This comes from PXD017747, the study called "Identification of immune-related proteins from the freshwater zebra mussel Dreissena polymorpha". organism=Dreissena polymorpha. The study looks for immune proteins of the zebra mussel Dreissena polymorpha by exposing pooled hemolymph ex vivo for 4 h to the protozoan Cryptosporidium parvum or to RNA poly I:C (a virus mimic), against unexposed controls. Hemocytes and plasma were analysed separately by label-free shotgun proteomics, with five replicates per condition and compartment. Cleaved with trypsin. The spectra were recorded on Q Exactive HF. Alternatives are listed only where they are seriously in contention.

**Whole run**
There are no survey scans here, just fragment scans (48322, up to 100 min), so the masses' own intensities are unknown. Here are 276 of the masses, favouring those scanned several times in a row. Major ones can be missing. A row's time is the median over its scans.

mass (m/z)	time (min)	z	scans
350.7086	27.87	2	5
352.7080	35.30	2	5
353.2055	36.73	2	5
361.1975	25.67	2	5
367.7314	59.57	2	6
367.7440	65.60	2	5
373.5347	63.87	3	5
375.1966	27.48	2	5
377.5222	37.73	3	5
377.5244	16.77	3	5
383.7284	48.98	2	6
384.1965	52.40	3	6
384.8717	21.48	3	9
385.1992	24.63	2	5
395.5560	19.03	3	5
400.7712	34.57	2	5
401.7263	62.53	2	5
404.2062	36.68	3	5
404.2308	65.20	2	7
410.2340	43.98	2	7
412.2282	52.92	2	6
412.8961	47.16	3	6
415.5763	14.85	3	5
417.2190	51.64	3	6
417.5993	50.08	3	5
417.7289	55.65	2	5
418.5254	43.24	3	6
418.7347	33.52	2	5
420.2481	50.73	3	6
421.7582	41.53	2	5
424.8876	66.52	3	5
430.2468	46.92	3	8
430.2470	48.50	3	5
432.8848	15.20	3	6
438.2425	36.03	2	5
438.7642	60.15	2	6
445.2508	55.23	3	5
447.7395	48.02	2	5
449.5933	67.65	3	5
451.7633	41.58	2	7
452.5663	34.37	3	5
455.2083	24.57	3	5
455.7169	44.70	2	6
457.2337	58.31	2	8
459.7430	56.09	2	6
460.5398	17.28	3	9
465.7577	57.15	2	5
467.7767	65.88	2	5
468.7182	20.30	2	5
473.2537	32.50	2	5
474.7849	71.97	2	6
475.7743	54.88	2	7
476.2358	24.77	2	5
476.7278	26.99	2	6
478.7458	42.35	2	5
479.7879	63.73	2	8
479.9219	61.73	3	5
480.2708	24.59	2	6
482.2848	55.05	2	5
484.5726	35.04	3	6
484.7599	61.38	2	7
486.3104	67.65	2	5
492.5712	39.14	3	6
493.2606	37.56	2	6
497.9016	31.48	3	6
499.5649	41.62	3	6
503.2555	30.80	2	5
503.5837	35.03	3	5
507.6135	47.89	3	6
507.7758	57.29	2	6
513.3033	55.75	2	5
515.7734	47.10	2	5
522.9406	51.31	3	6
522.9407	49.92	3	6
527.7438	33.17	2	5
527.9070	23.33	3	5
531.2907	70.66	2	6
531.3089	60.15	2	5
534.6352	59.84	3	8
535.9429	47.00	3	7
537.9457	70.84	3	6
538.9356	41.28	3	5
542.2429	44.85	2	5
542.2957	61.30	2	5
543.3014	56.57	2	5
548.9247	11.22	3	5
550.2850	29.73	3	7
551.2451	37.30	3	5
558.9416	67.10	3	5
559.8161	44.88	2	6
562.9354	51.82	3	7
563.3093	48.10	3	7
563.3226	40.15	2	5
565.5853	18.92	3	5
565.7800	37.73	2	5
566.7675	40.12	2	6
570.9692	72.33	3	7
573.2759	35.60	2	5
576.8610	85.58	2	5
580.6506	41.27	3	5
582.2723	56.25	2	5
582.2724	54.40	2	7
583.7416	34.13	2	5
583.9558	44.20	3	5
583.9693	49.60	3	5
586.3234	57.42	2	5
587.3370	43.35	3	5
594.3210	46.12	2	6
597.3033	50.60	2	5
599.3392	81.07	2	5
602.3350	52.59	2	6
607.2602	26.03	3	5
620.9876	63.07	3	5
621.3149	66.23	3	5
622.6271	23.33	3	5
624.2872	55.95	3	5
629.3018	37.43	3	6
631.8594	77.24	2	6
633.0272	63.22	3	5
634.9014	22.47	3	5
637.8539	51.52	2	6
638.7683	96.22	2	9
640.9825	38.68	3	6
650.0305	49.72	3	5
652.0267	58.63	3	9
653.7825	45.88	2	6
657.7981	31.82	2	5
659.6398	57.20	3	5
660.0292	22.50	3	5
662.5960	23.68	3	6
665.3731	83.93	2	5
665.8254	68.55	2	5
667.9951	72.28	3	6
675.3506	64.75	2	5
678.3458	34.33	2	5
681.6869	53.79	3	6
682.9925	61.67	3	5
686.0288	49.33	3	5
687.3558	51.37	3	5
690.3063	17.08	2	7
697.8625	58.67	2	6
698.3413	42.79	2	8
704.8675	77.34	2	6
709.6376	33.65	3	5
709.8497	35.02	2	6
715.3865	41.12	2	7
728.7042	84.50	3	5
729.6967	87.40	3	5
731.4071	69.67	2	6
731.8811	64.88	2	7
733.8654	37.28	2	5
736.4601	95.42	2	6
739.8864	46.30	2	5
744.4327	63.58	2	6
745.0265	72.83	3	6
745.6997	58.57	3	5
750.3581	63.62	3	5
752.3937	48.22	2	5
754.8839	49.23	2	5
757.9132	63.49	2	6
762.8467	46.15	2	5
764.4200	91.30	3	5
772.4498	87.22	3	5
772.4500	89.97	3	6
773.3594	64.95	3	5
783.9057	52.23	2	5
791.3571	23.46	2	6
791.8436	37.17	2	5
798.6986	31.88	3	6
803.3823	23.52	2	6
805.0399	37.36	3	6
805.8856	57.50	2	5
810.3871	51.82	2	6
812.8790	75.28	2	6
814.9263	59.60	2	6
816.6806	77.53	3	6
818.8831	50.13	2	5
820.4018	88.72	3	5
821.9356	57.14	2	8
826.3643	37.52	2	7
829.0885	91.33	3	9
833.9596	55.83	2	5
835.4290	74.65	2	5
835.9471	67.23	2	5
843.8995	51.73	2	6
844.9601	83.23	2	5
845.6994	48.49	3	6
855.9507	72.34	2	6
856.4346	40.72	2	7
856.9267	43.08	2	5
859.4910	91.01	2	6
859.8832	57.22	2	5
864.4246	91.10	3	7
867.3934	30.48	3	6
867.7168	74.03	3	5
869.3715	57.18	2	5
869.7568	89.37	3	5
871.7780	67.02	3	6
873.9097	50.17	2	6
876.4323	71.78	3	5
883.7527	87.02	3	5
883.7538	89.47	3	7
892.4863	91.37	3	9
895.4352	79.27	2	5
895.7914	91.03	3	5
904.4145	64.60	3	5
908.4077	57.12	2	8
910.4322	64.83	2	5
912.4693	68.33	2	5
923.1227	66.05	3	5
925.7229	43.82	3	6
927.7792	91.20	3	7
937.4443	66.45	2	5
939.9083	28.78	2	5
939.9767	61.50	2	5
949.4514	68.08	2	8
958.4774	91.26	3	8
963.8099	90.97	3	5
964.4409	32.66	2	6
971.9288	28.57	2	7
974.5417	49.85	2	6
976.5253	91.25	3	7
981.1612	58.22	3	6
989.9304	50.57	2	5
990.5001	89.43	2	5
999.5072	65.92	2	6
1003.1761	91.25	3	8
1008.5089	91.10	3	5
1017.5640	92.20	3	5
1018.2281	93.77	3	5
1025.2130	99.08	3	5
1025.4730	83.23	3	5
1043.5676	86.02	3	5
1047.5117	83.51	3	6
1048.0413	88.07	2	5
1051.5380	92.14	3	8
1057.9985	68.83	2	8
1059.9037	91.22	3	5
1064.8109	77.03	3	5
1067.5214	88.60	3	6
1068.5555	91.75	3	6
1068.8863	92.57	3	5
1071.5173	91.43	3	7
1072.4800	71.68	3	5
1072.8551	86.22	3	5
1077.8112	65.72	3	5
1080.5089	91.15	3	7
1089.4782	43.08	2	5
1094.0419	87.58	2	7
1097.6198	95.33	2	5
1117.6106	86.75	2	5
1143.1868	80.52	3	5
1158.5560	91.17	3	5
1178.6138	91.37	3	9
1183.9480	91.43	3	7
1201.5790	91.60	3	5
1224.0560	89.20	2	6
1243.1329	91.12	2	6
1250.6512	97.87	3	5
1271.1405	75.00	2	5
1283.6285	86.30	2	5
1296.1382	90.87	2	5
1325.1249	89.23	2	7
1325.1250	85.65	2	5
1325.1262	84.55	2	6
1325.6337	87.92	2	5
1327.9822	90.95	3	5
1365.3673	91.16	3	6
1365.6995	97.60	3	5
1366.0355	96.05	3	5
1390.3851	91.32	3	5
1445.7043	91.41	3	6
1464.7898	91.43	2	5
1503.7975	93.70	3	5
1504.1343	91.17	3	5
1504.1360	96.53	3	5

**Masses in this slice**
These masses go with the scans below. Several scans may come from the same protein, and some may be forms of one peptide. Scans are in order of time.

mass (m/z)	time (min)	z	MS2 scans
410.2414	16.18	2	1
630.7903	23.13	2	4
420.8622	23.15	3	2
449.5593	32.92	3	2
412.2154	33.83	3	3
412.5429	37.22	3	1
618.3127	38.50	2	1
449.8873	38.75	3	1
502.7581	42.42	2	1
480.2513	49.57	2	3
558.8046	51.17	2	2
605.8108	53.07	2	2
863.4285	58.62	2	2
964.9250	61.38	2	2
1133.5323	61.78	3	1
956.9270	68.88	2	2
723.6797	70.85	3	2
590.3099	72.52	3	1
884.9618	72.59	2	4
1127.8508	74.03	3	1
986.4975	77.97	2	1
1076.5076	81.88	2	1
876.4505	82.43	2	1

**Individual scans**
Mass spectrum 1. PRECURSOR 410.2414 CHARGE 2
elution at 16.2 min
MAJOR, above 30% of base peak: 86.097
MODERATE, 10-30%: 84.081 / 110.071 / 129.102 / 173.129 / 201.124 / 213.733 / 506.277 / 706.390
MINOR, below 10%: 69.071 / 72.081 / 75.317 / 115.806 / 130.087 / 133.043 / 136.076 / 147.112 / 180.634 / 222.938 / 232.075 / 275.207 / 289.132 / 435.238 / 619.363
Ions assigned: y_1 = 147.112; y_2 = 275.207; y_3 = 435.238; y_4 = 506.277; y_5 = 619.363; y_6 = 706.390; b_2 = 201.124; y_1-18 = 129.102; y_1-17 = 130.087; a_2 = 173.129; internal-AC[Carbamidomethyl] = 232.075; internal-C[Carbamidomethyl]K = 289.132; Imm-K-17 = 84.081; Imm-L/I = 86.097; Imm-C(cam) = 133.043
Best hit: ISIAC[Carbamidomethyl]KK 0.99

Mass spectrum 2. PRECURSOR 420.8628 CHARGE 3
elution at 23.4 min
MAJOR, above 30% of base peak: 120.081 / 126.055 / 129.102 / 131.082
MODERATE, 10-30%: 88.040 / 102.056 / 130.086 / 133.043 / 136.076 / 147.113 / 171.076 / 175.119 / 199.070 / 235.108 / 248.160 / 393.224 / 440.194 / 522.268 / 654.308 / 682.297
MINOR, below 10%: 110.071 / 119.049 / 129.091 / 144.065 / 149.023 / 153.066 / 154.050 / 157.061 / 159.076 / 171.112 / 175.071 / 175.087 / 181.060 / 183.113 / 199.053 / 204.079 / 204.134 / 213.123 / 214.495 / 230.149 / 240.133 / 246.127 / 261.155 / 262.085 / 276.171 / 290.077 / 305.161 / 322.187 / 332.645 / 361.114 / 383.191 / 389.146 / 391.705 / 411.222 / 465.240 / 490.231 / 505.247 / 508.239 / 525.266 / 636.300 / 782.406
Ions assigned: y_1 = 147.113; y_2 = 248.160; y_3 = 411.222; y_4 = 525.266; y_5 = 654.308; y_6 = 782.406; y_6^2 = 391.705; y_7^2 = 465.240; y_1-18 = 129.102; y_1-17 = 130.086; y_2-18 = 230.149; y_4-17 = 508.239; y_5-18 = 636.300; y_6-17^2 = 383.191; b_2-18 = 199.070; a_1 = 102.056; Imm-D = 88.040; Imm-F = 120.081; Imm-Y = 136.076
Best hit: ESDFKENYTK 0.99

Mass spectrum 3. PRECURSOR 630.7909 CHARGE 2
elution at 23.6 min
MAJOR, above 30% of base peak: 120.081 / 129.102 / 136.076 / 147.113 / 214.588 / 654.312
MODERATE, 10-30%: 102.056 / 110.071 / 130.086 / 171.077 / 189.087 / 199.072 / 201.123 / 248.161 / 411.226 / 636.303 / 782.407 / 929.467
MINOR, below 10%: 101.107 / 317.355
Same neutral mass as scan 2, at another charge and at about the same time. The peaks in common include scan 2's y_1, y_2, y_3, y_5 and y_6.
Ions assigned: y_1 = 147.113; y_2 = 248.161; y_3 = 411.226; y_5 = 654.312; y_6 = 782.407; y_7 = 929.467; y_1-18 = 129.102; y_1-17 = 130.086; y_5-18 = 636.303; b_2-18 = 199.072; a_1 = 102.056; a_2 = 189.087; Imm-K = 101.107; Imm-F = 120.081; Imm-Y = 136.076
Best hit: ESDFKENYTK 0.99

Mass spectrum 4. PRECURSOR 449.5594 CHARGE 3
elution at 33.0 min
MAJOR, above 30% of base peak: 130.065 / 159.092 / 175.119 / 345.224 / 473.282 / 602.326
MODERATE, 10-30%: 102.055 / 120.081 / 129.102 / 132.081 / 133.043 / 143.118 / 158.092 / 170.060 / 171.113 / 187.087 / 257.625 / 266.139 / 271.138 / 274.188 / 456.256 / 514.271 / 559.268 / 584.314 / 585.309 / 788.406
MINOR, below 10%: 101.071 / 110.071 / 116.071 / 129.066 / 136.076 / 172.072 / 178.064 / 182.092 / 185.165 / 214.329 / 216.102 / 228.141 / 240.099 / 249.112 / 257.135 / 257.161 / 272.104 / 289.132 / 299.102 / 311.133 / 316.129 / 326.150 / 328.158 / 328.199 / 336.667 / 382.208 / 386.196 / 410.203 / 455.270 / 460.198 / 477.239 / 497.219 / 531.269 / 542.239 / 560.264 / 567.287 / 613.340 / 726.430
Ions assigned: y_1 = 175.119; y_2 = 274.188; y_3 = 345.224; y_4 = 473.282; y_5 = 602.326; y_6 = 788.406; b_2 = 289.132; b_4 = 460.198; b_5 = 559.268; y_1-17 = 158.092; y_2-17 = 257.161; y_3-17 = 328.199; y_4-18 = 455.270; y_4-17 = 456.256; y_5-18 = 584.314; y_6-17^2 = 386.196; b_2-17 = 272.104; b_5-17 = 542.239; a_1 = 133.043; a_5 = 531.269; internal-AV-28 = 143.118; internal-AV = 171.113; internal-NG = 172.072; internal-NGV = 271.138; internal-WE = 316.129; Imm-Q = 101.071; Imm-E = 102.055; Imm-W = 159.092
Best hit: C[Carbamidomethyl]KNGVWEQAVR 0.98

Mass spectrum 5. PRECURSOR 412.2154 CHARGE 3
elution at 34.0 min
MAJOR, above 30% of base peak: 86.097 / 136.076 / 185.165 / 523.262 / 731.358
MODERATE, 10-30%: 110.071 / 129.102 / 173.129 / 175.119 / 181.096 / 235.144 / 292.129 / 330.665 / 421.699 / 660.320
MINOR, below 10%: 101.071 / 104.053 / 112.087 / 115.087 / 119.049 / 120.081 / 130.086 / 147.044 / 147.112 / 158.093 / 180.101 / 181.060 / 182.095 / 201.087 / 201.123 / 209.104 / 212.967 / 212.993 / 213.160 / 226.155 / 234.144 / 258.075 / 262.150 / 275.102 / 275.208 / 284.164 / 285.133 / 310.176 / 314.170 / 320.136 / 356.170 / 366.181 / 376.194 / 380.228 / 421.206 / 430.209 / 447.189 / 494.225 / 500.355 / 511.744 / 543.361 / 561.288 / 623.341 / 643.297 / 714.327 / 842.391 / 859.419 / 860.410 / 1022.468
Ions assigned: y_1 = 175.119; y_2 = 262.150; y_3 = 376.194; y_4 = 523.262; y_5 = 660.320; y_5^2 = 330.665; y_6 = 731.358; y_6^2 = 366.181; y_7 = 859.419; y_7^2 = 430.209; y_8 = 1022.468; y_8^2 = 511.744; b_2 = 213.160; y_1-17 = 158.093; y_5-17 = 643.297; y_6-17 = 714.327; y_7-17 = 842.391; y_7-18^2 = 421.206; y_7-17^2 = 421.699; a_2 = 185.165; internal-AH = 209.104; internal-HF = 285.133; internal-YQ = 292.129; internal-AHF = 356.170; Imm-L/I = 86.097; Imm-Q = 101.071; Imm-H = 110.071; Imm-R-17 = 112.087; Imm-F = 120.081; Imm-Y = 136.076
Best hit: LVYQAHFNSR 0.99

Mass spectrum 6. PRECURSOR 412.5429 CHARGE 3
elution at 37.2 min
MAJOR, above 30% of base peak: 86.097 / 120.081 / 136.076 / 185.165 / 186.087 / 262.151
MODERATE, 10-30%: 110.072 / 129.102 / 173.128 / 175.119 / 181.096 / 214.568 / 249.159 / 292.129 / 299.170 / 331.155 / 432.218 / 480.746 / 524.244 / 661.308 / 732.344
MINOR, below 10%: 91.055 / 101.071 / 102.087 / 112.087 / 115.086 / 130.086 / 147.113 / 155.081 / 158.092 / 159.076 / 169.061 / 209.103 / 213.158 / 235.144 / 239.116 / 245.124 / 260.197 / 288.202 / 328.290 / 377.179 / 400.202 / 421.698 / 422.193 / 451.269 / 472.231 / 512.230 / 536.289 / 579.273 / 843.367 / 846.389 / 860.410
Compared with scan 5, the neutral mass is about 0.98 Da heavier. Recurring here: scan 5's b_2, y_1 and y_2. Shifted by that mass, divided by the ion's charge: that scan's y_3 to 377.179, y_4 to 524.244, y_5 to 661.308, y_5^2 to 331.155, y_6 to 732.344.
Ions assigned: y_1 = 175.119; y_2 = 262.151; y_3 = 377.179; y_4 = 524.244; y_5 = 661.308; y_5^2 = 331.155; y_6 = 732.344; y_7 = 860.410; y_8^2 = 512.230; b_2 = 213.158; y_1-17 = 158.092; y_2-17 = 245.124; y_7-17 = 843.367; y_7-18^2 = 421.698; y_7-17^2 = 422.193; a_2 = 185.165; internal-AH = 209.103; internal-YQ = 292.129; Imm-L/I = 86.097; Imm-Q = 101.071; Imm-H = 110.072; Imm-R-17 = 112.087; Imm-F = 120.081; Imm-Y = 136.076
Best hit: LVYQAHFN[Deamidated]SR 0.99

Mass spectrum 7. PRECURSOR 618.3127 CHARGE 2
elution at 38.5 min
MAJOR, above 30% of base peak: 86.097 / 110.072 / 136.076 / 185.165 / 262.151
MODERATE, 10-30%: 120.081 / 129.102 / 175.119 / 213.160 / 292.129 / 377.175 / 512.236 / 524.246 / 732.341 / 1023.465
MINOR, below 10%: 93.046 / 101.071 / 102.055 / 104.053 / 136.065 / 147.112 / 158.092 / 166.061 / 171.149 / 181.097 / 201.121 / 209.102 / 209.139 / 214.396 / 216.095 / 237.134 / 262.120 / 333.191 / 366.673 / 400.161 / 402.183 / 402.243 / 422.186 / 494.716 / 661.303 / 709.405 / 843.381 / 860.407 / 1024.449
The same neutral mass as scan 6, in a different charge state. The peaks in common include scan 6's y_1, y_2, y_3, y_4, y_5, y_6, y_7 and y_8^2.
Ions assigned: y_1 = 175.119; y_2 = 262.151; y_3 = 377.175; y_4 = 524.246; y_5 = 661.303; y_6 = 732.341; y_6^2 = 366.673; y_7 = 860.407; y_8 = 1023.465; y_8^2 = 512.236; b_2 = 213.160; y_1-17 = 158.092; y_7-17 = 843.381; y_7-17^2 = 422.186; a_2 = 185.165; internal-AH = 209.102; internal-YQ = 292.129; internal-HFN[Deamidated] = 400.161; Imm-L/I = 86.097; Imm-Q = 101.071; Imm-H = 110.072; Imm-F = 120.081; Imm-Y = 136.076
Best hit: LVYQAHFN[Deamidated]SR 0.99

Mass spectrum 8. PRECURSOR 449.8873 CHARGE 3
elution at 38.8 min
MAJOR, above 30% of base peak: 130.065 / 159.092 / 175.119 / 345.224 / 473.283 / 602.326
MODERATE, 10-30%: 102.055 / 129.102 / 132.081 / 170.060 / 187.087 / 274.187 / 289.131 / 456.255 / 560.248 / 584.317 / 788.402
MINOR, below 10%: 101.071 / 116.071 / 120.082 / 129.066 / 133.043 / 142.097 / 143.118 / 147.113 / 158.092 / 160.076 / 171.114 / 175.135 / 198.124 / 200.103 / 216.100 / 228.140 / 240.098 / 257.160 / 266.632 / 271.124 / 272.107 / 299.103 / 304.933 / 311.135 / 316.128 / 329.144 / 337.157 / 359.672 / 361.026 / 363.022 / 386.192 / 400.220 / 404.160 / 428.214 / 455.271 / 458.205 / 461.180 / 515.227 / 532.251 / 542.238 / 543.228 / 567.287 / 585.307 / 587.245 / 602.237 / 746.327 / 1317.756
Compared with scan 4, this peptide measures about 0.98 Da heavier. The peaks in common include that scan's b_2, y_1, y_2, y_3, y_4, y_5 and y_6. Moved by the same mass: that scan's b_4 to 461.180, b_5 to 560.248.
Ions assigned: y_1 = 175.119; y_2 = 274.187; y_3 = 345.224; y_4 = 473.283; y_5 = 602.326; y_6 = 788.402; b_2 = 289.131; b_3 = 404.160; b_4 = 461.180; b_5 = 560.248; b_6 = 746.327; y_1-17 = 158.092; y_2-17 = 257.160; y_4-18 = 455.271; y_4-17 = 456.255; y_5-18 = 584.317; y_6-17^2 = 386.192; b_2-18 = 271.124; b_2-17 = 272.107; b_5-18 = 542.238; a_1 = 133.043; a_5 = 532.251; internal-AV-28 = 143.118; internal-AV = 171.114; internal-QA = 200.103; internal-EQA-18 = 311.135; internal-WE = 316.128; internal-EQA = 329.144; internal-KN[Deamidated]GV = 400.220; internal-EQAV = 428.214; internal-N[Deamidated]GVW = 458.205; internal-WEQA = 515.227; Imm-Q = 101.071; Imm-E = 102.055; Imm-W = 159.092
Best hit: C[Carbamidomethyl]KN[Deamidated]GVWEQAVR 0.98

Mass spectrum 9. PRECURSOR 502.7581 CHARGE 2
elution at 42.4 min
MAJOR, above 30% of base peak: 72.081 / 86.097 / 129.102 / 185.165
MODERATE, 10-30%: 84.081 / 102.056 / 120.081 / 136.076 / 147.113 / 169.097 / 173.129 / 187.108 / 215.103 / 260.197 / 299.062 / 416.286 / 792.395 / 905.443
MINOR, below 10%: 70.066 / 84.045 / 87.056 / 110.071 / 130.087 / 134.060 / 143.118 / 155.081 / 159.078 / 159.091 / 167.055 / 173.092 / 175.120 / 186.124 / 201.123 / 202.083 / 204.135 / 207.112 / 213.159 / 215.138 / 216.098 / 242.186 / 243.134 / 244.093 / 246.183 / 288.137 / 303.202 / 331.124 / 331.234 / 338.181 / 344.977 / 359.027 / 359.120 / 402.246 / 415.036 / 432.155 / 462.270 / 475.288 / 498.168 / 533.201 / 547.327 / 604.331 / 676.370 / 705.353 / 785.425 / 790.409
Ions assigned: y_1 = 147.113; y_2 = 260.197; y_4 = 416.286; y_5 = 547.327; y_6 = 676.370; y_7 = 790.409; y_8 = 905.443; b_2 = 215.103; y_1-18 = 129.102; y_1-17 = 130.087; y_2-18 = 242.186; a_2 = 187.108; internal-VL-28 = 185.165; internal-VL = 213.159; internal-NE-28 = 216.098; internal-NE = 244.093; internal-MGV = 288.137; internal-DNE = 359.120; internal-NEMG = 432.155; Imm-V = 72.081; Imm-E-18 = 84.045; Imm-K-17 = 84.081; Imm-L/I = 86.097; Imm-N = 87.056; Imm-E = 102.056
Best hit: VDNEMGVLK 0.99

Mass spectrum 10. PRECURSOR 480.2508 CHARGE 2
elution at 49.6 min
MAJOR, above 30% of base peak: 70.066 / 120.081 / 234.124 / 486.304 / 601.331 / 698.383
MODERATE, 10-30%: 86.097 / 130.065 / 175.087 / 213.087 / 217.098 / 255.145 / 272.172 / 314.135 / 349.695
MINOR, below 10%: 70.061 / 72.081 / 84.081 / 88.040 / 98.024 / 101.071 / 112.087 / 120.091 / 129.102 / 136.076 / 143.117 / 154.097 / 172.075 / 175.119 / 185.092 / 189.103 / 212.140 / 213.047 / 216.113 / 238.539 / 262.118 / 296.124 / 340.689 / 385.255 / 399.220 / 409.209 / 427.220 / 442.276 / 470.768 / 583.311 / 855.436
Ions assigned: y_1 = 175.119; y_2 = 272.172; y_3 = 385.255; y_4 = 486.304; y_5 = 601.331; y_6 = 698.383; y_6^2 = 349.695; b_2 = 262.118; y_2-17 = 255.145; y_6-18^2 = 340.689; a_2 = 234.124; internal-PD-28 = 185.092; internal-PD = 213.087; internal-PDT-18 = 296.124; internal-PDT = 314.135; internal-PDTI = 427.220; Imm-P = 70.066; Imm-L/I = 86.097; Imm-D = 88.040; Imm-R-17 = 112.087; Imm-F = 120.081
Best hit: NFPDTIPR 0.99

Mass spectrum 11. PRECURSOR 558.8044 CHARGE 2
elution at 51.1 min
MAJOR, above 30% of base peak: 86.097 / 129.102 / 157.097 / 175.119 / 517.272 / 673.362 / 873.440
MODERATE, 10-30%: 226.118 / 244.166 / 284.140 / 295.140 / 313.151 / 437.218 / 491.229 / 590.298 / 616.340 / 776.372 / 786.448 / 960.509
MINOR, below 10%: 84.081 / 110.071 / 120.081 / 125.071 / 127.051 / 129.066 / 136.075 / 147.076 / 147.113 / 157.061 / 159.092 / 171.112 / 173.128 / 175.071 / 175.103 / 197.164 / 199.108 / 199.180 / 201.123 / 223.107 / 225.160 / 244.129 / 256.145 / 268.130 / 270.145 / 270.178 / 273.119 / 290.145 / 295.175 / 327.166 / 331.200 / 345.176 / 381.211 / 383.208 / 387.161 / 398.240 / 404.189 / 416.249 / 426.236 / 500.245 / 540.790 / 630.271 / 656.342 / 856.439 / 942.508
Ions assigned: y_1 = 175.119; y_2 = 290.145; y_3 = 404.189; y_4 = 517.272; y_5 = 616.340; y_6 = 673.362; y_7 = 786.448; y_9 = 960.509; b_2 = 157.097; b_3 = 244.129; y_2-17 = 273.119; y_3-17 = 387.161; y_4-17 = 500.245; y_6-17 = 656.342; y_9-18 = 942.508; b_3-18 = 226.118; b_4-18 = 313.151; b_5-18 = 426.236; a_2 = 129.102; internal-SS-28 = 147.076; internal-SS-18 = 157.061; internal-LG = 171.112; internal-SL-28 = 173.128; internal-SS = 175.071; internal-SL = 201.123; internal-SSLG = 345.176; Imm-L/I = 86.097
Best hit: GVSSLGVLNDR 0.99

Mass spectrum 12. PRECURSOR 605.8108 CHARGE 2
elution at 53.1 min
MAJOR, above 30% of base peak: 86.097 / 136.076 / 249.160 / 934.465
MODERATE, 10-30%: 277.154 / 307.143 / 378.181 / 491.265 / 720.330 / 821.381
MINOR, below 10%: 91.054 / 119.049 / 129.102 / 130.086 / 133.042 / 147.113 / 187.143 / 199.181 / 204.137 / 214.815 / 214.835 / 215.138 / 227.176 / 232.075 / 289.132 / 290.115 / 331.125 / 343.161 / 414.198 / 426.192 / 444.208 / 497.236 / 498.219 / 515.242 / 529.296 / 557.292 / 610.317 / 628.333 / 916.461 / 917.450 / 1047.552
Ions assigned: y_1 = 147.113; y_2 = 307.143; y_3 = 378.181; y_4 = 491.265; y_6 = 720.330; y_7 = 821.381; y_8 = 934.465; y_9 = 1047.552; b_2 = 277.154; y_1-18 = 129.102; y_1-17 = 130.086; y_2-18 = 289.132; y_2-17 = 290.115; y_8-18 = 916.461; a_2 = 249.160; internal-LT-28 = 187.143; internal-IL-28 = 199.181; internal-LT = 215.138; internal-IL = 227.176; internal-AC[Carbamidomethyl] = 232.075; internal-TND = 331.125; internal-NDL = 343.161; internal-NDLA = 414.198; internal-LTND = 444.208; Imm-L/I = 86.097; Imm-C(cam) = 133.042; Imm-Y = 136.076
Best hit: YILTNDLAC[Carbamidomethyl]K 0.99

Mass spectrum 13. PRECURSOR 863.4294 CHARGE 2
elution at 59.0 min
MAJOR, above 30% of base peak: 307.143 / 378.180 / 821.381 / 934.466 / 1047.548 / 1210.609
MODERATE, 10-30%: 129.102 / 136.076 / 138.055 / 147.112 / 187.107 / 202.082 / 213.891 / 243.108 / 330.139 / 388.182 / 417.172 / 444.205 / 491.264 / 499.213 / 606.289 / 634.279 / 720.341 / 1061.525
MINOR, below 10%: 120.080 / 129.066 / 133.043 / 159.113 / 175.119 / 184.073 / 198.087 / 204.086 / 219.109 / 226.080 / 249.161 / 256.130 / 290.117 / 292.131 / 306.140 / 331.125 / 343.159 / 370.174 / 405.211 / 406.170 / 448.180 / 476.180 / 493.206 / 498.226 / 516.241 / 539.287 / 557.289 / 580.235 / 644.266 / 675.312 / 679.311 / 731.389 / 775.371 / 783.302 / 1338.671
Compared with scan 12, the neutral mass is about 515.24 Da heavier. The peaks in common include scan 12's y_1, y_2, y_3, y_4, y_6, y_7, y_8 and y_9.
Ions assigned: y_1 = 147.112; y_2 = 307.143; y_3 = 378.180; y_4 = 491.264; y_5 = 606.289; y_6 = 720.341; y_7 = 821.381; y_8 = 934.466; y_9 = 1047.548; y_10 = 1210.609; y_11 = 1338.671; b_2 = 187.107; b_4 = 388.182; b_5 = 516.241; y_1-18 = 129.102; y_2-17 = 290.117; b_3-18 = 256.130; b_4-18 = 370.174; b_5-18 = 498.226; b_5-17 = 499.213; a_2 = 159.113; internal-SN-18 = 184.073; internal-SN = 202.082; internal-NQ = 243.108; internal-QY = 292.131; internal-SNQ = 330.139; internal-TND = 331.125; internal-NDL = 343.159; internal-QYI = 405.211; internal-NQY = 406.170; internal-SSNQ = 417.172; internal-LTND = 444.205; internal-SNQY = 493.206; Imm-C(cam) = 133.043; Imm-Y = 136.076
Best hit: VSSNQYILTNDLAC[Carbamidomethyl]K 0.99

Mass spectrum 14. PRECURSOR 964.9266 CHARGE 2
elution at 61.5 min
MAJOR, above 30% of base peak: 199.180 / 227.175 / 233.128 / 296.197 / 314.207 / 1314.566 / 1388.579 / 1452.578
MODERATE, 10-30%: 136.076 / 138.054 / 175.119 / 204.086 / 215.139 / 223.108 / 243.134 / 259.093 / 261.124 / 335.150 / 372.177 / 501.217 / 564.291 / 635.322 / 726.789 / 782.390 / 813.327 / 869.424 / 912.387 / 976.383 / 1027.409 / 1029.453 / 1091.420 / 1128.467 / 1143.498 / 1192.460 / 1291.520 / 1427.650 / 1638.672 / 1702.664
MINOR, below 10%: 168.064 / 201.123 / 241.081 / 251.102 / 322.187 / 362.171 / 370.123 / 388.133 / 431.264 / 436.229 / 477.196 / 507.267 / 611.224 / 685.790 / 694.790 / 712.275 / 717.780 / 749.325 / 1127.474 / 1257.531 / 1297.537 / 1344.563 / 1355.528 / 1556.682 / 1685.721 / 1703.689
Ions assigned: y_1 = 175.119; y_2 = 335.150; y_4 = 611.224; y_5 = 712.275; y_6 = 813.327; y_7 = 976.383; y_8 = 1091.420; y_9 = 1192.460; y_10 = 1355.528; y_11 = 1452.578; y_11^2 = 726.789; y_13 = 1702.664; b_2 = 227.175; b_3 = 314.207; y_6-64 = 749.325; y_7-64 = 912.387; y_8-64 = 1027.409; y_9-64 = 1128.467; y_10-64 = 1291.520; y_11-64 = 1388.579; y_11-64^2 = 694.790; y_11-18^2 = 717.780; y_13-64 = 1638.672; b_3-18 = 296.197; a_2 = 199.180; internal-IS = 201.123; internal-SY-28 = 223.108; internal-YP-28 = 233.128; internal-SY = 251.102; internal-YP = 261.124; internal-PYT = 362.171; internal-PYTD = 477.196; Imm-Y = 136.076
Best hit: LISYPYTDYTTM[Oxidation]EC[Carbamidomethyl]R 0.99

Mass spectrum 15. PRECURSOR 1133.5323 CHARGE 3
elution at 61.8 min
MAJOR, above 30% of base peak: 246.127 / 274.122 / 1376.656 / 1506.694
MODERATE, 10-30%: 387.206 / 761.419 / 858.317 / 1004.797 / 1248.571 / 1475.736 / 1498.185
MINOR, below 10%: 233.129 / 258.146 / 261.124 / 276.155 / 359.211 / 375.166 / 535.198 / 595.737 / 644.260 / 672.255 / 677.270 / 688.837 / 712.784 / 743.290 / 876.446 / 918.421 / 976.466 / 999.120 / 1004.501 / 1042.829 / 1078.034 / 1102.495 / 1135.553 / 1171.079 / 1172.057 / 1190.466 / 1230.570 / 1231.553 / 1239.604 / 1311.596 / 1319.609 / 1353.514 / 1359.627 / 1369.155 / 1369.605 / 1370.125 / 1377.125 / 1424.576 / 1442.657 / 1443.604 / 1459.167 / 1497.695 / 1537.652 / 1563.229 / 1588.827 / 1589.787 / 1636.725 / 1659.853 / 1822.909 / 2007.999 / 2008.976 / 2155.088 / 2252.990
Ions assigned: y_2 = 276.155; y_6 = 761.419; y_7 = 876.446; y_10 = 1248.571; y_11 = 1376.656; y_11^2 = 688.837; y_12 = 1475.736; y_13 = 1588.827; y_14 = 1659.853; y_15 = 1822.909; y_17 = 2007.999; y_17^2 = 1004.501; y_18 = 2155.088; y_18^2 = 1078.034; y_19^2 = 1135.553; y_20^2 = 1171.079; y_21^2 = 1239.604; y_25^2 = 1506.694; y_25^3 = 1004.797; y_26^2 = 1563.229; b_2 = 274.122; b_3 = 387.206; b_25^2 = 1497.695; y_2-18 = 258.146; y_10-18 = 1230.570; y_10-17 = 1231.553; y_11-17 = 1359.627; y_25-17^2 = 1498.185; a_2 = 246.127; a_3 = 359.211; internal-PY-28 = 233.129; internal-PY = 261.124; internal-PYN = 375.166; internal-PYNC[Carbamidomethyl] = 535.198; internal-PYNC[Carbamidomethyl]H = 672.255; internal-PYNC[Carbamidomethyl]HA = 743.290
Best hit: C[Carbamidomethyl]IIPYNC[Carbamidomethyl]HADFGQYALVKNEEDRTVEEK 0.99

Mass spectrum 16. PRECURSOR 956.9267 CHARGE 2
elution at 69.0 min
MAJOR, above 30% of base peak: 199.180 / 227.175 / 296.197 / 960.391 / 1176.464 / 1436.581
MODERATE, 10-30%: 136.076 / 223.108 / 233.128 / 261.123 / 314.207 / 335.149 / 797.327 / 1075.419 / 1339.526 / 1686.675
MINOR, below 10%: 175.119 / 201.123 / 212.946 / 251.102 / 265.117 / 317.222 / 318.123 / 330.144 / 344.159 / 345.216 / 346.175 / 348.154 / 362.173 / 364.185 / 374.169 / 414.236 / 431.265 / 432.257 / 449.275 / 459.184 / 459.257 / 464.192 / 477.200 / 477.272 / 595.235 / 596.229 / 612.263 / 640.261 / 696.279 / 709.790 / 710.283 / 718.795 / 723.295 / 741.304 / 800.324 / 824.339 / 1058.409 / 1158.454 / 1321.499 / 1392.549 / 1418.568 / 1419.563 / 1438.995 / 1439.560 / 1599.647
Compared with scan 14, this peptide measures about 16.00 Da lighter. The peaks in common include scan 14's b_2, b_3, y_1 and y_2. Shifted by that mass: scan 14's y_4 to 595.235, y_5 to 696.279, y_6 to 797.327, y_7 to 960.391, y_8 to 1075.419.
Ions assigned: y_1 = 175.119; y_2 = 335.149; y_3 = 464.192; y_4 = 595.235; y_5 = 696.279; y_6 = 797.327; y_7 = 960.391; y_8 = 1075.419; y_9 = 1176.464; y_10 = 1339.526; y_11 = 1436.581; y_11^2 = 718.795; y_12 = 1599.647; y_12^2 = 800.324; y_13 = 1686.675; b_2 = 227.175; b_3 = 314.207; b_4 = 477.272; y_2-17 = 318.123; y_9-18 = 1158.454; y_11-18 = 1418.568; y_11-17 = 1419.563; y_11-18^2 = 709.790; y_11-17^2 = 710.283; b_3-18 = 296.197; b_4-18 = 459.257; a_2 = 199.180; a_4 = 449.275; internal-IS = 201.123; internal-SY-28 = 223.108; internal-YP-28 = 233.128; internal-SY = 251.102; internal-YP = 261.123; internal-YT = 265.117; internal-SYP-18 = 330.144; internal-PYT-18 = 344.159; internal-ISY-18 = 346.175; internal-SYP = 348.154; internal-PYT = 362.173; internal-ISY = 364.185; internal-PYTD = 477.200; internal-PYTDY = 640.261; internal-PYTDYT = 741.304; Imm-Y = 136.076
Best hit: LISYPYTDYTTMEC[Carbamidomethyl]R 0.99

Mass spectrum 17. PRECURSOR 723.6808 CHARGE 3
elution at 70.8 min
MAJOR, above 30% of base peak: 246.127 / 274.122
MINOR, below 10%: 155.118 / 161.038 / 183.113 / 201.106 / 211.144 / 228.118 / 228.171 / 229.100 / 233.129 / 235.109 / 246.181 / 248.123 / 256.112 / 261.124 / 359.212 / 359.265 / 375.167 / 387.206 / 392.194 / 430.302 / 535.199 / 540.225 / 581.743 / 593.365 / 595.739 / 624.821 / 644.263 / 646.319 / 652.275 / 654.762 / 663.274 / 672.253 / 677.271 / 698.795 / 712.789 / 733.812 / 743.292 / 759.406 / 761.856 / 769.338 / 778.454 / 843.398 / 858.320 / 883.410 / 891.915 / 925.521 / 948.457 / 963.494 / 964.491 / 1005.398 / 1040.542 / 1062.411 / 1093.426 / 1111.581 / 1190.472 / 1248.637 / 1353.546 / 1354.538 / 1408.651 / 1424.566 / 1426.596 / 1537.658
Relative to scan 15, the neutral mass is about 1229.55 Da lighter. Recurring here: scan 15's b_2 and b_3. Shifted by that mass: scan 15's y_12 to 246.181 (y_2 here), y_13 to 359.265 (y_3 here), y_14 to 430.302 (y_4 here), y_15 to 593.365 (y_5 here), y_17 to 778.454 (y_7 here).
Ions assigned: y_2 = 246.181; y_3 = 359.265; y_4 = 430.302; y_5 = 593.365; y_7 = 778.454; y_8 = 925.521; y_9 = 1040.542; y_10 = 1111.581; y_11 = 1248.637; y_11^2 = 624.821; y_12 = 1408.651; y_13^2 = 761.856; y_14^2 = 843.398; y_15^2 = 891.915; y_16^2 = 948.457; b_2 = 274.122; b_3 = 387.206; y_2-18 = 228.171; y_15-17^2 = 883.410; b_2-18 = 256.112; a_2 = 246.127; a_3 = 359.212; internal-IP = 211.144; internal-PY-28 = 233.129; internal-YA = 235.109; internal-PY = 261.124; internal-PYN = 375.167; internal-PYNC[Carbamidomethyl] = 535.199; internal-PYNC[Carbamidomethyl]H = 672.253; internal-PYNC[Carbamidomethyl]HA = 743.292
Best hit: C[Carbamidomethyl]IIPYNC[Carbamidomethyl]HADFGQYALVK 0.99

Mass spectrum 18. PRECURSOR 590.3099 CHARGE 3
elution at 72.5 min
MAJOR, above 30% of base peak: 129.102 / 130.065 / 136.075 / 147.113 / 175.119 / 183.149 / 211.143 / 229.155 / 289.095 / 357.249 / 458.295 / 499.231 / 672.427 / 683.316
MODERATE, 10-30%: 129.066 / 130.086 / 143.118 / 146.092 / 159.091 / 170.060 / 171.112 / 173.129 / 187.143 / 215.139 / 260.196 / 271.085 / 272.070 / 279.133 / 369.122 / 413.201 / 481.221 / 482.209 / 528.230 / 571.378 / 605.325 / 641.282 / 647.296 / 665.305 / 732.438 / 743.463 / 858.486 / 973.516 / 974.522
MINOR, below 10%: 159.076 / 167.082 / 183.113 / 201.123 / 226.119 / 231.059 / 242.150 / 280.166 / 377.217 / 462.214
Ions assigned: y_1 = 147.113; y_2 = 260.196; y_3 = 357.249; y_4 = 458.295; y_5 = 571.378; y_6 = 672.427; y_7 = 743.463; y_8 = 858.486; y_9 = 973.516; b_2 = 289.095; b_4 = 499.231; b_6 = 683.316; y_1-18 = 129.102; y_1-17 = 130.086; b_2-18 = 271.085; b_2-17 = 272.070; b_3-17 = 369.122; b_4-18 = 481.221; b_4-17 = 482.209; b_6-18 = 665.305; internal-SI-28 = 173.129; internal-SI-18 = 183.113; internal-PL-28 = 183.149; internal-TI-28 = 187.143; internal-SI = 201.123; internal-PL = 211.143; internal-TI = 215.139; internal-DD = 231.059; internal-PSID = 413.201; internal-PSIDD = 528.230; y_9+i = 974.522
Best hit: QC[Carbamidomethyl]PLPSIDDATITPIK 0.99

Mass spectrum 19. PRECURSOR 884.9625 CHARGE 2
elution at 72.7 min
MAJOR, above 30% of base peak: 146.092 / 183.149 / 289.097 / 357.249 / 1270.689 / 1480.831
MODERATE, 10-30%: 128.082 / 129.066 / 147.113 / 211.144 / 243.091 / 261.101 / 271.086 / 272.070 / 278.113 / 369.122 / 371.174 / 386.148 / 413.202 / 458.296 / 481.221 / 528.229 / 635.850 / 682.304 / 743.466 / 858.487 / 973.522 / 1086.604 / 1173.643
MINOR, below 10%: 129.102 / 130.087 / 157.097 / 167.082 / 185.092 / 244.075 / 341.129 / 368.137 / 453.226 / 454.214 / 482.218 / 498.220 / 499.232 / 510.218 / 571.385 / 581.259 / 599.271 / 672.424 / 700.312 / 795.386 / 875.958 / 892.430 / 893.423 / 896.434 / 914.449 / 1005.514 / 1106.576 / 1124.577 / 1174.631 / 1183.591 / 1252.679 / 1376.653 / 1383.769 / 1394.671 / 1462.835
Same neutral mass as scan 18, in a different charge state and at about the same time. Recurring here: scan 18's y_1, y_3, y_4, y_5, y_6, y_7, y_8 and y_9.
Ions assigned: y_1 = 147.113; y_3 = 357.249; y_4 = 458.296; y_5 = 571.385; y_6 = 672.424; y_7 = 743.466; y_8 = 858.487; y_9 = 973.522; y_10 = 1086.604; y_11 = 1173.643; y_12 = 1270.689; y_12^2 = 635.850; y_13 = 1383.769; y_14 = 1480.831; b_2 = 289.097; b_3 = 386.148; b_4 = 499.232; y_1-18 = 129.102; y_1-17 = 130.087; y_12-18 = 1252.679; y_14-18 = 1462.835; b_2-18 = 271.086; b_2-17 = 272.070; b_3-18 = 368.137; b_3-17 = 369.122; b_4-18 = 481.221; b_8-18 = 893.423; b_13-18 = 1394.671; a_2 = 261.101; precursor-18^2 = 875.958; internal-PS-28 = 157.097; internal-PS-18 = 167.082; internal-PL-28 = 183.149; internal-PS = 185.092; internal-PL = 211.144; internal-C[Carbamidomethyl]PL = 371.174; internal-PSID = 413.202; internal-PSIDD = 528.229; internal-PSIDDA = 599.271
Best hit: QC[Carbamidomethyl]PLPSIDDATITPIK 0.99

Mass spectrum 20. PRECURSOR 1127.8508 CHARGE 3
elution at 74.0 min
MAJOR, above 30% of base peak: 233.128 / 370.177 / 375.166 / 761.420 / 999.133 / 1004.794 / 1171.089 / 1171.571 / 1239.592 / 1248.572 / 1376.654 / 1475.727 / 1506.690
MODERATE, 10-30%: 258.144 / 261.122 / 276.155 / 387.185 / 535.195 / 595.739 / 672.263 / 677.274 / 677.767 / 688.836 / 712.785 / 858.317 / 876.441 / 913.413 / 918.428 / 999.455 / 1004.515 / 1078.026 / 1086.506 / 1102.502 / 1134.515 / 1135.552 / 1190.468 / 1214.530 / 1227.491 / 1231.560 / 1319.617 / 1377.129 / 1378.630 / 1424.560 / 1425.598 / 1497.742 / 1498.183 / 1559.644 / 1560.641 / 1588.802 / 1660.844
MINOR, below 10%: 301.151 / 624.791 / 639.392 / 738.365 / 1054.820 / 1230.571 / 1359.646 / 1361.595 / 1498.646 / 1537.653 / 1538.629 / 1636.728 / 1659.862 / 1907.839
Compared with scan 15, the neutral mass is about 17.04 Da lighter. The peaks in common include that scan's y_14, y_17^2, y_18^2, y_19^2, y_20^2, y_21^2, y_25^2 and y_25^3.
Ions assigned: y_2 = 276.155; y_6 = 761.420; y_7 = 876.441; y_9 = 1134.515; y_10 = 1248.572; y_10^2 = 624.791; y_11 = 1376.654; y_11^2 = 688.836; y_12 = 1475.727; y_12^2 = 738.365; y_13 = 1588.802; y_14 = 1659.862; y_17^2 = 1004.515; y_18^2 = 1078.026; y_19^2 = 1135.552; y_20^2 = 1171.089; y_21^2 = 1239.592; y_22^2 = 1319.617; y_25^2 = 1506.690; y_25^3 = 1004.794; b_3 = 370.177; b_10 = 1227.491; b_13 = 1559.644; y_2-18 = 258.144; y_3-18 = 387.185; y_10-18 = 1230.571; y_10-17 = 1231.560; y_11-17 = 1359.646; y_25-17^2 = 1498.183; internal-PY-28 = 233.128; internal-PY = 261.122; internal-PYN = 375.166; internal-PYNC[Carbamidomethyl] = 535.195; b_13+i = 1560.641
Best hit: C[Pyro-carbamidomethyl]IIPYNC[Carbamidomethyl]HADFGQYALVKNEEDRTVEEK 0.70

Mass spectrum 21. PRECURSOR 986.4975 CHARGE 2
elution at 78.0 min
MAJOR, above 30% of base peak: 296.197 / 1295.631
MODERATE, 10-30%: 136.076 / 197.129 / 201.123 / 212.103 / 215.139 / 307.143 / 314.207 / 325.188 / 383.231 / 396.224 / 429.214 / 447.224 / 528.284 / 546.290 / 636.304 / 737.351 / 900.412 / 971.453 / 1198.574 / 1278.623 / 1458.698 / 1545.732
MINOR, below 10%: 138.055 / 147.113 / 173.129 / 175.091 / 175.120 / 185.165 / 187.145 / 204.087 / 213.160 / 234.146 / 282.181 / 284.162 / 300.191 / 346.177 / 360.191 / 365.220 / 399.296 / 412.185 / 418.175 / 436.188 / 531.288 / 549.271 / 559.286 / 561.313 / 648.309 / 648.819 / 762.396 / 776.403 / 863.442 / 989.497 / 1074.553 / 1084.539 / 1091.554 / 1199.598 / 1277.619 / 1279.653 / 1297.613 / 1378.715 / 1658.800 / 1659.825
Ions assigned: y_1 = 147.113; y_2 = 307.143; y_3 = 436.188; y_4 = 549.271; y_5 = 636.304; y_6 = 737.351; y_7 = 900.412; y_8 = 971.453; y_9 = 1084.539; y_10 = 1198.574; y_11 = 1295.631; y_12 = 1458.698; y_13 = 1545.732; y_14 = 1658.800; b_2 = 215.139; b_3 = 314.207; y_3-18 = 418.175; y_11-18 = 1277.619; b_2-18 = 197.129; b_3-18 = 296.197; a_2 = 187.145; internal-TV-28 = 173.129; internal-VI-28 = 185.165; internal-TV = 201.123; internal-PN = 212.103; internal-VI = 213.160; internal-VIS-18 = 282.181; internal-VIS = 300.191; internal-PNL = 325.188; internal-PNLA = 396.224; internal-PNLAY = 559.286; Imm-Y = 136.076; y_11-18+i = 1278.623
Best hit: LTVISYPNLAYTSLEC[Carbamidomethyl]K 0.90

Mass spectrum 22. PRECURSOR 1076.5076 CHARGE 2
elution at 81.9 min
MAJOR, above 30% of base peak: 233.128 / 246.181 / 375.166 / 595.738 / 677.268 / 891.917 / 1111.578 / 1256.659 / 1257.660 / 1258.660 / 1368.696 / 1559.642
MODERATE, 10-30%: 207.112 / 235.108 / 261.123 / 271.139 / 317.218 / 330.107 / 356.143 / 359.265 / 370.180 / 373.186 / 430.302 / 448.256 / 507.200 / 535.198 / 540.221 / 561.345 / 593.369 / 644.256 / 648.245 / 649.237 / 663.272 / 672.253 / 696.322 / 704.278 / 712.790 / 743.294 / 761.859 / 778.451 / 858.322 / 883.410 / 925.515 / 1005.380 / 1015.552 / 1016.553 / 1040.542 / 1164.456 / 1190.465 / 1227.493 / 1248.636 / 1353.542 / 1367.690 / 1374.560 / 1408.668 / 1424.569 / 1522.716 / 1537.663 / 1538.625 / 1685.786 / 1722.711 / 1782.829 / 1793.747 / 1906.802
Compared with scan 17, this peptide measures about 17.02 Da lighter. The peaks in common include that scan's y_7, y_8, y_9, y_10, y_11, y_12, y_13^2 and y_15^2. Moved by the same mass: scan 17's b_3 to 370.180.
Ions assigned: y_2 = 246.181; y_3 = 359.265; y_4 = 430.302; y_5 = 593.369; y_7 = 778.451; y_8 = 925.515; y_9 = 1040.542; y_10 = 1111.578; y_11 = 1248.636; y_12 = 1408.668; y_13 = 1522.716; y_13^2 = 761.859; y_14 = 1685.786; y_15 = 1782.829; y_15^2 = 891.917; b_3 = 370.180; b_10 = 1227.493; b_11 = 1374.560; b_13 = 1559.642; b_14 = 1722.711; b_15 = 1793.747; y_12-17^2 = 696.322; y_15-17^2 = 883.410; internal-PYN = 375.166; internal-PYNC[Carbamidomethyl] = 535.198; internal-PYNC[Carbamidomethyl]H = 672.253; internal-PYNC[Carbamidomethyl]HA = 743.294
Best hit: C[Pyro-carbamidomethyl]IIPYNC[Carbamidomethyl]HADFGQYALVK 0.70

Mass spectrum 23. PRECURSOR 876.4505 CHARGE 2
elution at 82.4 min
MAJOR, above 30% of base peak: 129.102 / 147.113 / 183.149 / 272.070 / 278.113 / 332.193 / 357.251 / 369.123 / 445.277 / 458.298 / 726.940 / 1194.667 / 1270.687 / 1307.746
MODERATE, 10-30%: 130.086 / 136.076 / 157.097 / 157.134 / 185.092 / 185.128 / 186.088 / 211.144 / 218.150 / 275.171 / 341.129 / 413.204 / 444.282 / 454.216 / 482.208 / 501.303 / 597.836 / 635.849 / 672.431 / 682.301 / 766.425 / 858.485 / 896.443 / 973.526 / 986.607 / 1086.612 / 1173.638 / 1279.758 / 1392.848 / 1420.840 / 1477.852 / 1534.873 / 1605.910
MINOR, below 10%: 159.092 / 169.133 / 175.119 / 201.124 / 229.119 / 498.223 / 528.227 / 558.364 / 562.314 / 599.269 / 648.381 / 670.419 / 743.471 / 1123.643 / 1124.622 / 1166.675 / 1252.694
Against scan 18, the neutral mass is about 17.02 Da lighter. Shared peaks include scan 18's y_1, y_3, y_4, y_6, y_7 and y_9. Shifted by that mass: that scan's b_2 to 272.070, b_4 to 482.208.
Ions assigned: y_1 = 147.113; y_3 = 357.251; y_4 = 458.298; y_6 = 672.431; y_7 = 743.471; y_9 = 973.526; y_10 = 1086.612; y_11 = 1173.638; y_12 = 1270.687; y_12^2 = 635.849; b_2 = 272.070; b_3 = 369.123; b_4 = 482.208; y_1-18 = 129.102; y_1-17 = 130.086; a_3 = 341.129; a_4 = 454.216; internal-PSID = 413.204; internal-PSIDD = 528.227; internal-PSIDDA = 599.269
Best hit: [Gln->pyro-Glu]-QC[Carbamidomethyl]PLPSIDDATITPIK 0.99
Apparently also in the isolation window: ALDNPVRPFLAILGGAK, charge 2, m/z 876.51; its peaks: b_2 = 185.128; y_2 = 218.150; y_3 = 275.171; y_4 = 332.193; y_5 = 445.277; y_6 = 558.364; b_7 = 766.425; y_10 = 986.607; b_11 = 1194.667; b_12 = 1307.746; b_13 = 1420.840; b_14 = 1477.852; b_15 = 1534.873; b_16 = 1605.910

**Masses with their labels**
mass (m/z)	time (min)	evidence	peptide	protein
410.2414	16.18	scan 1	ISIAC[Carbamidomethyl]KK	Sushi, von Willebrand factor type A, EGF and pentraxin domain-containing protein 1 (A0A9D4J685)
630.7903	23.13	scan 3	ESDFKENYTK	Sushi, von Willebrand factor type A, EGF and pentraxin domain-containing protein 1 (A0A9D4J685)
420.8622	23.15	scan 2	ESDFKENYTK	Sushi, von Willebrand factor type A, EGF and pentraxin domain-containing protein 1 (A0A9D4J685)
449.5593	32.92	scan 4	C[Carbamidomethyl]KNGVWEQAVR	Sushi, von Willebrand factor type A, EGF and pentraxin domain-containing protein 1 (A0A9D4J685)
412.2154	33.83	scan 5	LVYQAHFNSR	Sushi, von Willebrand factor type A, EGF and pentraxin domain-containing protein 1 (A0A9D4J685)
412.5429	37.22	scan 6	LVYQAHFN[Deamidated]SR	Sushi, von Willebrand factor type A, EGF and pentraxin domain-containing protein 1 (A0A9D4J685)
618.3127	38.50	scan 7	LVYQAHFN[Deamidated]SR	Sushi, von Willebrand factor type A, EGF and pentraxin domain-containing protein 1 (A0A9D4J685)
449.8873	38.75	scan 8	C[Carbamidomethyl]KN[Deamidated]GVWEQAVR	Sushi, von Willebrand factor type A, EGF and pentraxin domain-containing protein 1 (A0A9D4J685)
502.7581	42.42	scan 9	VDNEMGVLK	Sushi, von Willebrand factor type A, EGF and pentraxin domain-containing protein 1 (A0A9D4J685)
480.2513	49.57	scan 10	NFPDTIPR	Sushi, von Willebrand factor type A, EGF and pentraxin domain-containing protein 1 (A0A9D4J685)
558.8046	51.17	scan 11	GVSSLGVLNDR	Sushi, von Willebrand factor type A, EGF and pentraxin domain-containing protein 1 (A0A9D4J685)
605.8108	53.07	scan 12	YILTNDLAC[Carbamidomethyl]K	Sushi, von Willebrand factor type A, EGF and pentraxin domain-containing protein 1 (A0A9D4J685)
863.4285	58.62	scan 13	VSSNQYILTNDLAC[Carbamidomethyl]K	Sushi, von Willebrand factor type A, EGF and pentraxin domain-containing protein 1 (A0A9D4J685)
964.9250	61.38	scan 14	LISYPYTDYTTM[Oxidation]EC[Carbamidomethyl]R	Sushi, von Willebrand factor type A, EGF and pentraxin domain-containing protein 1 (A0A9D4J685)
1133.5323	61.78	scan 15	C[Carbamidomethyl]IIPYNC[Carbamidomethyl]HADFGQYALVKNEEDRTVEEK	Sushi, von Willebrand factor type A, EGF and pentraxin domain-containing protein 1 (A0A9D4J685)
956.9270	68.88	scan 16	LISYPYTDYTTMEC[Carbamidomethyl]R	Sushi, von Willebrand factor type A, EGF and pentraxin domain-containing protein 1 (A0A9D4J685)
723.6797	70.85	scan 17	C[Carbamidomethyl]IIPYNC[Carbamidomethyl]HADFGQYALVK	Sushi, von Willebrand factor type A, EGF and pentraxin domain-containing protein 1 (A0A9D4J685)
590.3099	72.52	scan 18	QC[Carbamidomethyl]PLPSIDDATITPIK	Sushi, von Willebrand factor type A, EGF and pentraxin domain-containing protein 1 (A0A9D4J685)
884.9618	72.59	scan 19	QC[Carbamidomethyl]PLPSIDDATITPIK	Sushi, von Willebrand factor type A, EGF and pentraxin domain-containing protein 1 (A0A9D4J685)
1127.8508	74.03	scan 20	C[Pyro-carbamidomethyl]IIPYNC[Carbamidomethyl]HADFGQYALVKNEEDRTVEEK (uncertain)	Sushi, von Willebrand factor type A, EGF and pentraxin domain-containing protein 1 (A0A9D4J685), if the peptide is right
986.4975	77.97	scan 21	LTVISYPNLAYTSLEC[Carbamidomethyl]K	Sushi, von Willebrand factor type A, EGF and pentraxin domain-containing protein 1 (A0A9D4J685)
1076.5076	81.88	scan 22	C[Pyro-carbamidomethyl]IIPYNC[Carbamidomethyl]HADFGQYALVK (uncertain)	Sushi, von Willebrand factor type A, EGF and pentraxin domain-containing protein 1 (A0A9D4J685), if the peptide is right
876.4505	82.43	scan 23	[Gln->pyro-Glu]-QC[Carbamidomethyl]PLPSIDDATITPIK	Sushi, von Willebrand factor type A, EGF and pentraxin domain-containing protein 1 (A0A9D4J685)

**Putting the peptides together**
- Scans 1, 2, 3, 4, 5, 6, 7, 8, 9, 10, 11, 12, 13, 14, 15, 16, 17, 18, 19, 21 and 23: 14 peptides of Sushi, von Willebrand factor type A, EGF and pentraxin domain-containing protein 1 (DPMN_153624, A0A9D4J685). These scans cover residues 322-336, 385-395, 398-414, 472-480, 483-497, 511-530, 559-565, 568-603, 701-711 and 715-730 of its 1313 residues. Scans 20 and 22 may belong here too.